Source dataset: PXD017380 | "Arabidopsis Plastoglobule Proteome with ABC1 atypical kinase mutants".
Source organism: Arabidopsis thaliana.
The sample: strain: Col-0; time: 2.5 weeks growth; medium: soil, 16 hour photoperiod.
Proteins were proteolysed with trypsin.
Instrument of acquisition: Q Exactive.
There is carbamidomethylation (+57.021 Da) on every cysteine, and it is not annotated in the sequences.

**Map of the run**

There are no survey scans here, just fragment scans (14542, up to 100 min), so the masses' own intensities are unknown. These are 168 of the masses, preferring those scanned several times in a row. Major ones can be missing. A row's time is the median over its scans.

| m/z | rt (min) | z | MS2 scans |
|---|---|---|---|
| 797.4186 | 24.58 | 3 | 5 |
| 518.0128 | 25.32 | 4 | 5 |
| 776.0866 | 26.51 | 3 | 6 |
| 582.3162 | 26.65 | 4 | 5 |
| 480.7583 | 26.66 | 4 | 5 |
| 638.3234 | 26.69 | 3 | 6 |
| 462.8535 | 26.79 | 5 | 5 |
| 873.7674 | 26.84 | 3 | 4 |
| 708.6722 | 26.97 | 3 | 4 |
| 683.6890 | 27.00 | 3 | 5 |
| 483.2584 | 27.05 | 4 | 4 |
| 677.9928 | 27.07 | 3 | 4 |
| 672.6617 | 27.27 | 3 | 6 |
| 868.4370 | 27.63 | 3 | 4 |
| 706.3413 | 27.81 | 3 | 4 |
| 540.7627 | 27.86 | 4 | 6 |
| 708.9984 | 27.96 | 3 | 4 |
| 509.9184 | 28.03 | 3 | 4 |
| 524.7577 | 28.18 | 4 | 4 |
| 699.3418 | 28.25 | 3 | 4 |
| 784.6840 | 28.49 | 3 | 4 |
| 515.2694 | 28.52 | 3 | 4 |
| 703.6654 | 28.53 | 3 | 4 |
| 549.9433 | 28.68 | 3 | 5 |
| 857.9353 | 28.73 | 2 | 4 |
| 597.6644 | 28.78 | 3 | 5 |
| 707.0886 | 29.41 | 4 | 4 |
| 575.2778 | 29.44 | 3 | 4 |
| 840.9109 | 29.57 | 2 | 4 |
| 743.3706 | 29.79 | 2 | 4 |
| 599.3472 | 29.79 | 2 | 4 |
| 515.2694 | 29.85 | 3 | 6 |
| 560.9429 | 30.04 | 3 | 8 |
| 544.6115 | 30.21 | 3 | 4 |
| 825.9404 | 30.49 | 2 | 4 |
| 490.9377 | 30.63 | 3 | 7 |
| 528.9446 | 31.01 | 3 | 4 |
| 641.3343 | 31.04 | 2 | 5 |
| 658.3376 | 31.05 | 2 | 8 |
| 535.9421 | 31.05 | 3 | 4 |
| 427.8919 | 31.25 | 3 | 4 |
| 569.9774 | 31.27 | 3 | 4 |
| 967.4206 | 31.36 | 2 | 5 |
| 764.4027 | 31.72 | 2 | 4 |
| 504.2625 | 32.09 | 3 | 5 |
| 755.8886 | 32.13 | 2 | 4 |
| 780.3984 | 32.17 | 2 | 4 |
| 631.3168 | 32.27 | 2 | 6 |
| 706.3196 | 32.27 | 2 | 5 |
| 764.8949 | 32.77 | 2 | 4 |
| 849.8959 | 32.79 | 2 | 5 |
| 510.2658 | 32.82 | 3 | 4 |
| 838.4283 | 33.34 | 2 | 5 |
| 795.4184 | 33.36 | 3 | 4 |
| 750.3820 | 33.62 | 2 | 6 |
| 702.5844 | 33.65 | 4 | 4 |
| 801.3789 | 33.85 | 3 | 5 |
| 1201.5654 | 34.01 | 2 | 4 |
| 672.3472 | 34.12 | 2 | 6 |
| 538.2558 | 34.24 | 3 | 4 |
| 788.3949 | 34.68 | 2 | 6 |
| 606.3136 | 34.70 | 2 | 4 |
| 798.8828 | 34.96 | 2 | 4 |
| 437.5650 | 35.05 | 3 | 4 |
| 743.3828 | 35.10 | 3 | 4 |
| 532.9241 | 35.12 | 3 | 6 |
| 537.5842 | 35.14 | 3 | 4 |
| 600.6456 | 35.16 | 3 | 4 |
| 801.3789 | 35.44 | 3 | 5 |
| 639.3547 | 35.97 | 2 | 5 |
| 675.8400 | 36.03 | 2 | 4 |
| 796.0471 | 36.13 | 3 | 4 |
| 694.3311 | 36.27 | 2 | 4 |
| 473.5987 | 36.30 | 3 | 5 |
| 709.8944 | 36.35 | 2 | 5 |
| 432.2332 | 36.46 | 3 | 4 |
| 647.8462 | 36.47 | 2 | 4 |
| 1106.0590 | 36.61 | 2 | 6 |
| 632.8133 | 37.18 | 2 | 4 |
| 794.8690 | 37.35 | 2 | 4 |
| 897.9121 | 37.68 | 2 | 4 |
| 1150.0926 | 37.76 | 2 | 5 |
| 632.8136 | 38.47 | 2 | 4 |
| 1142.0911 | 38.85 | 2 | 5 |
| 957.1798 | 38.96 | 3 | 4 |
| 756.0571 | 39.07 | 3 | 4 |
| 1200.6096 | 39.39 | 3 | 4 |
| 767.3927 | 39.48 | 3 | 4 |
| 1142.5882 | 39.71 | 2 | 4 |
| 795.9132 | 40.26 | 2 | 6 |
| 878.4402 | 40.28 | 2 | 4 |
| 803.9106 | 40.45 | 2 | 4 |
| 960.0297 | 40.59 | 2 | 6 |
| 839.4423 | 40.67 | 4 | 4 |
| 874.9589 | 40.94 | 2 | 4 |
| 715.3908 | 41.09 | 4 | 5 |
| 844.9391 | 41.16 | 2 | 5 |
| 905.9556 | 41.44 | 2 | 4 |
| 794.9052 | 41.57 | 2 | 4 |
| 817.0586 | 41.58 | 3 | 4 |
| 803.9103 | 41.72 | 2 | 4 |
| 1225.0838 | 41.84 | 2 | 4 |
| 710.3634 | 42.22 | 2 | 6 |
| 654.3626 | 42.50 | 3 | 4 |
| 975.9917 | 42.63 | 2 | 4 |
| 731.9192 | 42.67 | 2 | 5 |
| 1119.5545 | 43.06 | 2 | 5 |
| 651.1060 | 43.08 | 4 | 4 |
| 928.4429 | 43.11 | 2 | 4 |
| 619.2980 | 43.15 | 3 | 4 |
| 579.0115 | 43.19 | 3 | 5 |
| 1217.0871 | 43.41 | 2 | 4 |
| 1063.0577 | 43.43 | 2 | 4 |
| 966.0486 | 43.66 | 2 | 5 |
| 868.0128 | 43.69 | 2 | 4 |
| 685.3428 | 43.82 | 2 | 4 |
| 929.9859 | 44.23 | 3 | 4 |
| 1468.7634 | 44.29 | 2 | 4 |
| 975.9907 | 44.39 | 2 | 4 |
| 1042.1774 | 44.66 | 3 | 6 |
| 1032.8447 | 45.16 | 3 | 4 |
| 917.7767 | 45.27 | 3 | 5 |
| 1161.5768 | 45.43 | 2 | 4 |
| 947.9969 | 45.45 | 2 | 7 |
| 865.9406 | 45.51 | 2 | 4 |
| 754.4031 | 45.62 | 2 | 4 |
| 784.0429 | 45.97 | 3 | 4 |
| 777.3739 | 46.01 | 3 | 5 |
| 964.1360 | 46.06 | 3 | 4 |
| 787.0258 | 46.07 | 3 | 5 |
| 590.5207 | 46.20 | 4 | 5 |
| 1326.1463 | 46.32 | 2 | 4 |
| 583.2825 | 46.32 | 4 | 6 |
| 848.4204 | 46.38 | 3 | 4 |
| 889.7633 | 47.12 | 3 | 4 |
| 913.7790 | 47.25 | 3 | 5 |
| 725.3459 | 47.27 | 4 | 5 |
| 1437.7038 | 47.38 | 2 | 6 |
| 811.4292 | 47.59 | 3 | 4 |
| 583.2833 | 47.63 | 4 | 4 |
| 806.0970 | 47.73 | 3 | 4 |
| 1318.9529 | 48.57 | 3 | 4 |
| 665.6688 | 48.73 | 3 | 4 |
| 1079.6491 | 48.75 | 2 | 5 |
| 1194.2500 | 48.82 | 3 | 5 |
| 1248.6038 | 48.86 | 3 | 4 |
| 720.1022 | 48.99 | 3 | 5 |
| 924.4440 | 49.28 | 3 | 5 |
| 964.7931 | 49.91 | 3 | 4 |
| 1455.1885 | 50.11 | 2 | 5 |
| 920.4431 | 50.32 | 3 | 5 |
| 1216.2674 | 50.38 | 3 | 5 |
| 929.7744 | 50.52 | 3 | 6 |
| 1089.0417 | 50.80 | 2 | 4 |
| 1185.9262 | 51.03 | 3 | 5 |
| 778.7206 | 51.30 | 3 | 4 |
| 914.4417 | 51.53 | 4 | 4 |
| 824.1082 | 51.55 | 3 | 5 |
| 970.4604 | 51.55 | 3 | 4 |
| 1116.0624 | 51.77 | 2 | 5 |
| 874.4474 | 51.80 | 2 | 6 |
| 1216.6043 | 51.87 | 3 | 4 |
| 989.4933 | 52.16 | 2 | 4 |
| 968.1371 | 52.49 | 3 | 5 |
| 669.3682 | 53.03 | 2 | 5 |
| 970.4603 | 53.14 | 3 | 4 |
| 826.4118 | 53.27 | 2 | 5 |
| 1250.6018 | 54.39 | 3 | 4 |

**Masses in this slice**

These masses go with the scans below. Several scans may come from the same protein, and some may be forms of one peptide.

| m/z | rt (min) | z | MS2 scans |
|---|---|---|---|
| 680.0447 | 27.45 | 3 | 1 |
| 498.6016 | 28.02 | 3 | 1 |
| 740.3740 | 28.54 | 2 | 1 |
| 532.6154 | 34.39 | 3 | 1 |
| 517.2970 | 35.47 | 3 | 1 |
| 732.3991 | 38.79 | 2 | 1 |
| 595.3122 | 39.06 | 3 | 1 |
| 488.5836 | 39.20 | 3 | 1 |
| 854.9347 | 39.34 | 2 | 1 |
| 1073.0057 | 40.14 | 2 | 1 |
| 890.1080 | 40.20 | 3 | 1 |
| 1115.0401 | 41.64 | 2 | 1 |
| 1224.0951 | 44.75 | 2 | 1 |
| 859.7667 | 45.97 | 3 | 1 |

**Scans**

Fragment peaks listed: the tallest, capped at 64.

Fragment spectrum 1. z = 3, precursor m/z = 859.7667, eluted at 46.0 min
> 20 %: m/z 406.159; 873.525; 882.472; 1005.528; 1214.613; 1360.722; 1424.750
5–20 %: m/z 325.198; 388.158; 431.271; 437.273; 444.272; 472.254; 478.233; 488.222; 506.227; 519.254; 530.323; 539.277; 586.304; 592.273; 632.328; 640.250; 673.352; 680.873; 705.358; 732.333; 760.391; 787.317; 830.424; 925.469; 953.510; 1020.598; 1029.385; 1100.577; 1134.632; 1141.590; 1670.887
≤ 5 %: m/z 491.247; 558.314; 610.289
Marked peaks: 530.323 y5; 873.525 y8; 1020.598 y9; 1134.632 y10; 1360.722 y12; 680.873 y12 2+; 830.424 y15 2+; 406.159 b3; 519.254 b4; 632.328 b5; 760.391 b6; 388.158 b3-H2O; 732.333 internal-PENFPF
Candidates: {"EEFLIQASPSDPENFPFVVLGNK": 0.45, "EEFLIQASPSDPENFPFVVIGNK": 0.45}
Protein: Ras-related protein RABG3c (RABG3C, Q9LW76) (or a close relative)

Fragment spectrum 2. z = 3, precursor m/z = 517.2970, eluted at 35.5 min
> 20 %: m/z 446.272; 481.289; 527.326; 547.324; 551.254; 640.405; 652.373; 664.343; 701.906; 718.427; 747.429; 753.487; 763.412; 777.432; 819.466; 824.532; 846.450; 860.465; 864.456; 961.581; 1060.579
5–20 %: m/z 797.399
Marked peaks: 527.326 y5; 640.405 y6; 753.487 y7; 824.532 y8; 961.581 y9; 481.289 y9 2+; 652.373 y12 2+; 701.906 y13 2+; 797.399 b7
Candidates: {"FVNDLHALISPVPK": 0.99}
Protein: Peroxisomal membrane protein 11C (PEX11C, Q9LQ73)

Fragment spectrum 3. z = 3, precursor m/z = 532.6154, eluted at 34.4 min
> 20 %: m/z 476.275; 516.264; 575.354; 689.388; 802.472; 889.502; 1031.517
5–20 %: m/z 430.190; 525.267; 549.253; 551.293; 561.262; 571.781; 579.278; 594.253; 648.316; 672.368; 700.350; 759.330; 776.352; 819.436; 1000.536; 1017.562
Marked peaks: 476.275 y4; 689.388 y6; 802.472 y7; 889.502 y8; 1017.562 y9; 579.278 b5; 1000.536 y9-NH3
Candidates: {"SITNYQSINVDTLK": 0.90}
Protein: Probable plastid-lipid-associated protein 4, chloroplastic (PAP4, Q9LU85)

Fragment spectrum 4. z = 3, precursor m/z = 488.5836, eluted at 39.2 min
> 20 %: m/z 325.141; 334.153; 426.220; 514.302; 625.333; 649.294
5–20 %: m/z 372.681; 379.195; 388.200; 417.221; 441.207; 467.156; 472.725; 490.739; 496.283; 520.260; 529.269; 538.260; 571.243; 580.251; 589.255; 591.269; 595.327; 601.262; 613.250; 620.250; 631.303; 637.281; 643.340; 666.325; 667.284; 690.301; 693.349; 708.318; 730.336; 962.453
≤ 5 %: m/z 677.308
Marked peaks: 514.302 y4; 643.340 y5; 490.739 y8 2+; 637.281 b5; 708.318 b6; 625.333 y5-H2O; 962.453 y8-H2O; 620.250 b5-NH3; 690.301 b6-H2O
Candidates: {"QELLEAIEPLER with an aluminium ion in place of three protons (+23.958 Da) (unlocalised)": 0.40}
Protein: Probable plastid-lipid-associated protein 4, chloroplastic (PAP4, Q9LU85), if the peptide is right

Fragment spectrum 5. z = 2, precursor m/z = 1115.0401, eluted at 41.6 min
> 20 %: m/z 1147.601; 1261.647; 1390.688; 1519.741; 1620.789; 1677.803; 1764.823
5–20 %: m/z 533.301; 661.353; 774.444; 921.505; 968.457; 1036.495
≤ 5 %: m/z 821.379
Marked peaks: 533.301 y5; 661.353 y6; 774.444 y7; 921.505 y8; 1147.601 y10; 1261.647 y11; 1390.688 y12; 1519.741 y13; 1620.789 y14; 1677.803 y15; 1764.823 y16; 821.379 b8-H2O
Candidates: {"FGIFSGTEENPEFIQSVEAK": 0.99}
Protein: Rhodanese-like domain-containing protein 14, chloroplastic (At4g27700, Q94A65)

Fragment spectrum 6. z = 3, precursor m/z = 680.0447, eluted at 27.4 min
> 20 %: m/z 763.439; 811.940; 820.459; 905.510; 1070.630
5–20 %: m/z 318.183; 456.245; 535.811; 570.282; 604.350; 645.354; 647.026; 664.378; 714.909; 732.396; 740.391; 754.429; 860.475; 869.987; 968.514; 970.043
Marked peaks: 318.183 y3; 645.354 y6; 732.396 y7; 860.475 y8; 1070.630 y10; 535.811 y10 2+; 664.378 y12 2+; 714.909 y13 2+; 763.439 y14 2+; 820.459 y15 2+; 869.987 y16 2+; 905.510 y17 2+; 970.043 y18 2+; 647.026 y18 3+; 968.514 b9; 754.429 y14-H2O 2+; 811.940 y15-NH3 2+; 456.245 internal-PTKE
Candidates: {"VEAVNPTKEPLKSDLVNGK": 0.99}
Protein: Probable plastid-lipid-associated protein 4, chloroplastic (PAP4, Q9LU85)

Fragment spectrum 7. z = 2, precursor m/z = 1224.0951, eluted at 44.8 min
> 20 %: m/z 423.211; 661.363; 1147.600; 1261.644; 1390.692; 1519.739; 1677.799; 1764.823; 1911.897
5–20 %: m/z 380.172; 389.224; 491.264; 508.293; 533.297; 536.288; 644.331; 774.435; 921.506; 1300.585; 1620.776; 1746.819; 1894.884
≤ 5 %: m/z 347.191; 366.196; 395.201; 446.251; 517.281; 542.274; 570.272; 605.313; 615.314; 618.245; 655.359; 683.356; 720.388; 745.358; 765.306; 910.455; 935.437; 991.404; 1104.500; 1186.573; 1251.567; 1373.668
Relative to scan 5, this peptide measures about 218.11 Da heavier. The peaks in common include that scan's y8, y10, y11, y12, y13, y14, y15 and y16.
Marked peaks: 347.191 y3; 533.297 y5; 774.435 y7; 921.506 y8; 1147.600 y10; 1261.644 y11; 1390.692 y12; 1519.739 y13; 1620.776 y14; 1677.799 y15; 1764.823 y16; 1911.897 y17; 536.288 b5; 683.356 b6; 1300.585 b12; 644.331 y6-NH3; 1373.668 y12-NH3; 1746.819 y16-H2O; 1894.884 y17-NH3; 910.455 b9-H2O; 508.293 a5; 655.359 a6; 615.314 internal-PEFIQ
Candidates: {"AFFGIFSGTEENPEFIQSVEAK": 0.99}
Protein: Rhodanese-like domain-containing protein 14, chloroplastic (At4g27700, Q94A65)

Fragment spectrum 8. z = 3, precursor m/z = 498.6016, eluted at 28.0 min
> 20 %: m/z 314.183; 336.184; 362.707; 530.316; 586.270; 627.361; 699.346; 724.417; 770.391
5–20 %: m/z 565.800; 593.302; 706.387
Marked peaks: 530.316 y4; 627.361 y5; 314.183 y5 2+; 724.417 y6; 362.707 y6 2+; 586.270 b5; 699.346 b6; 770.391 b7; 706.387 b7-CH4SO
Candidates: {"SITHM[Oxidation]LAPPQINR": 0.90}
Protein: Histone H3-like centromeric protein CENH3 (CENH3, Q8RVQ9)

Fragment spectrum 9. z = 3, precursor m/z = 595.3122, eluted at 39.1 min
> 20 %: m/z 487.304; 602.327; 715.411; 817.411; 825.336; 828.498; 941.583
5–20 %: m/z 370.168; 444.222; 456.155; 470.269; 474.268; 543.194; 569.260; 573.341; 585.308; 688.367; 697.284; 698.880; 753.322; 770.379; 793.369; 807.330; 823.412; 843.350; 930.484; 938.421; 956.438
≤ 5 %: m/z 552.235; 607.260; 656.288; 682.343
Marked peaks: 487.304 y4; 602.327 y5; 715.411 y6; 828.498 y7; 941.583 y8; 698.880 y12 2+; 843.350 b9; 956.438 b10; 470.269 y4-NH3; 585.308 y5-NH3; 370.168 b5-H2O; 697.284 b8-H2O; 825.336 b9-H2O; 938.421 b10-H2O; 569.260 internal-PDDQL; 682.343 internal-PDDQLL
Candidates: {"GATASPDDQLLIDQLAR": 0.90}
Protein: a variant or close relative of Probable plastid-lipid-associated protein 4, chloroplastic (PAP4, Q9LU85)

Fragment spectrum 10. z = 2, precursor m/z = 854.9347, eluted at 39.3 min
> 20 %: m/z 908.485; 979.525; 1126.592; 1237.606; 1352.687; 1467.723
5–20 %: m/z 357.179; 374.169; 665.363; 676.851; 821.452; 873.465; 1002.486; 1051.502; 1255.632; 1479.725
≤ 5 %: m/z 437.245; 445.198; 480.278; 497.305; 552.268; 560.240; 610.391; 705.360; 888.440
Marked peaks: 437.245 y3; 665.363 y5; 821.452 y7; 908.485 y8; 979.525 y9; 1126.592 y10; 1255.632 y11; 1352.687 y12; 676.851 y12 2+; 1467.723 y13; 357.179 b4; 374.169 internal-PEF
Candidates: {"AAVDPEFASGVIDVYR": 0.99}
Protein: NAD(P)-binding Rossmann-fold superfamily protein (At5g15910, Q949S7)

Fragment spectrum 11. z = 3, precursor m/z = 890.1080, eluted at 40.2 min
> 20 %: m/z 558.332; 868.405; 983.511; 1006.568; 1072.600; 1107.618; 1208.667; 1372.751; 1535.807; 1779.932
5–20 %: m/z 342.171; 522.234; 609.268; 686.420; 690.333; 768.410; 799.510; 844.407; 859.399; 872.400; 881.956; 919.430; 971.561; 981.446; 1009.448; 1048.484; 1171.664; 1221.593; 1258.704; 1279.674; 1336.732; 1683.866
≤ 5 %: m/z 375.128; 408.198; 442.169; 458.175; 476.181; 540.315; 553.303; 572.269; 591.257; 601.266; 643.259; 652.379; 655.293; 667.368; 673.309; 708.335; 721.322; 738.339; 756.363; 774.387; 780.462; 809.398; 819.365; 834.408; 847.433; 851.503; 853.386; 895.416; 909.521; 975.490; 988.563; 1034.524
Marked peaks: 558.332 y5; 686.420 y6; 799.510 y7; 971.561 y9; 1072.600 y10; 1171.664 y11; 1258.704 y12; 1372.751 y13; 1535.807 y14; 768.410 y14 2+; 1779.932 y16; 983.511 y17 2+; 540.315 y5-H2O; 881.956 y16-NH3 2+; 476.181 internal-NMET; 522.234 internal-PFYN; 609.268 internal-PFYNS; 708.335 internal-PFYNSV
Candidates: {"VQNMETWPFYNSVTGDIKPLNSK": 0.99}
Protein: Probable plastid-lipid-associated protein 4, chloroplastic (PAP4, Q9LU85)

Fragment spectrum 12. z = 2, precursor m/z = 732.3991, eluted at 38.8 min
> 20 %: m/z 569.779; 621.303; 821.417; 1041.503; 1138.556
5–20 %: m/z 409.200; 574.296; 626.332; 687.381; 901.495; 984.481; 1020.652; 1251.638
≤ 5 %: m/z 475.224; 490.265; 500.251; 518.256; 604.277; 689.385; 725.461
Marked peaks: 621.303 y5; 821.417 y7; 984.481 y8; 1041.503 y9; 1138.556 y10; 569.779 y10 2+; 1251.638 y11; 604.277 y5-NH3
Candidates: {"IVLPGYSLPDAYR": 0.99}
Protein: Signal peptidase complex subunit 3A (At3g05230, Q9MA96)

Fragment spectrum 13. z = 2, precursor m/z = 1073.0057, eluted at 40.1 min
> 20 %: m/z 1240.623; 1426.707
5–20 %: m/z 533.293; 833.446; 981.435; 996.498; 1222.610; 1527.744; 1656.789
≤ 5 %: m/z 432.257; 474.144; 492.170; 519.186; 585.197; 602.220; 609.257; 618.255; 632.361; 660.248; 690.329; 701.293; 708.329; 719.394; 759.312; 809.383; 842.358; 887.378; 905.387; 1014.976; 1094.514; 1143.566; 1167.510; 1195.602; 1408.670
Marked peaks: 533.293 y5; 632.361 y6; 719.394 y7; 996.498 y9; 1143.566 y10; 1240.623 y11; 1426.707 y12; 1527.744 y13; 1656.789 y14; 618.255 b5; 905.387 b7; 1222.610 y11-H2O; 701.293 b6-H2O; 887.378 b7-H2O; 519.186 internal-QNM[Oxidation]E
Candidates: {"VQNM[Oxidation]ETWPFYNSVTGDIK": 0.99}
Protein: Probable plastid-lipid-associated protein 4, chloroplastic (PAP4, Q9LU85)

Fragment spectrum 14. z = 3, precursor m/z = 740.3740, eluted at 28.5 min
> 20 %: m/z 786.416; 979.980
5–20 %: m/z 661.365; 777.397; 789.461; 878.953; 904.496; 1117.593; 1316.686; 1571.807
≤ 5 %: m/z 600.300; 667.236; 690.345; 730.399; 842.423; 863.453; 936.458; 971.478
Marked peaks: 661.365 y6; 789.461 y7; 904.496 y8; 1117.593 y10; 1316.686 y12; 1571.807 y15; 786.416 y15 2+; 878.953 y17 2+; 936.458 y18 2+; 979.980 y19 2+; 777.397 y15-H2O 2+; 971.478 y19-NH3 2+
Candidates: {"FLSDGQPGTAQNVDKNTSLAR": 0.90}
Protein: Peroxisomal membrane protein 11C (PEX11C, Q9LQ73)

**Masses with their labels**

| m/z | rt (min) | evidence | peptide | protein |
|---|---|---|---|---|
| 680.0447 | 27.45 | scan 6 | VEAVNPTKEPLKSDLVNGK | PAP4 |
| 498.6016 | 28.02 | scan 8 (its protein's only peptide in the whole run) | SITHM[Oxidation]LAPPQINR | CENH3 (rests on one peptide) |
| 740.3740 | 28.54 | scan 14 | FLSDGQPGTAQNVDKNTSLAR | PEX11C |
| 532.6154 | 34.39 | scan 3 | SITNYQSINVDTLK | PAP4 |
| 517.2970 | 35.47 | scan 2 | FVNDLHALISPVPK | PEX11C |
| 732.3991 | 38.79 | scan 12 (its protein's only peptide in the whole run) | IVLPGYSLPDAYR | At3g05230 (rests on one peptide) |
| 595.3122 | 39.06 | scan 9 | GATASPDDQLLIDQLAR | a variant or close relative of PAP4 |
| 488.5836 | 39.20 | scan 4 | QELLEAIEPLER with an aluminium ion in place of three protons (+23.958 Da) (unlocalised) (only a guess) | PAP4, if the peptide is right |
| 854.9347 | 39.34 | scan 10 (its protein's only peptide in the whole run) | AAVDPEFASGVIDVYR | NAD(P)-binding Rossmann-fold superfamily protein (Q949S7) (rests on one peptide) |
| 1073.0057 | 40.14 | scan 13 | VQNM[Oxidation]ETWPFYNSVTGDIK | PAP4 |
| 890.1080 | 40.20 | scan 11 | VQNMETWPFYNSVTGDIKPLNSK | PAP4 |
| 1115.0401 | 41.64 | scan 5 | FGIFSGTEENPEFIQSVEAK | At4g27700 |
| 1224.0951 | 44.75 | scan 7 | AFFGIFSGTEENPEFIQSVEAK | At4g27700 |
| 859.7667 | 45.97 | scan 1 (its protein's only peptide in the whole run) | EEFLIQASPSDPENFPFVVLGNK (I or L uncertain) | RABG3C (or a close relative) (rests on one peptide) |

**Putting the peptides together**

- Scans 2 and 14: 2 peptides of Peroxisomal membrane protein 11C (PEX11C, Q9LQ73). These scans cover residues 37-57 and 65-78 of its 235 residues.
- Scans 3, 6, 9, 11 and 13: 5 peptides of Probable plastid-lipid-associated protein 4, chloroplastic (PAP4, Q9LU85) or of its close relatives. Scan 4 may belong here too.
- Scans 5 and 7: 2 peptides of Rhodanese-like domain-containing protein 14, chloroplastic (At4g27700, Q94A65). These scans cover residues 134-155 of its 224 residues.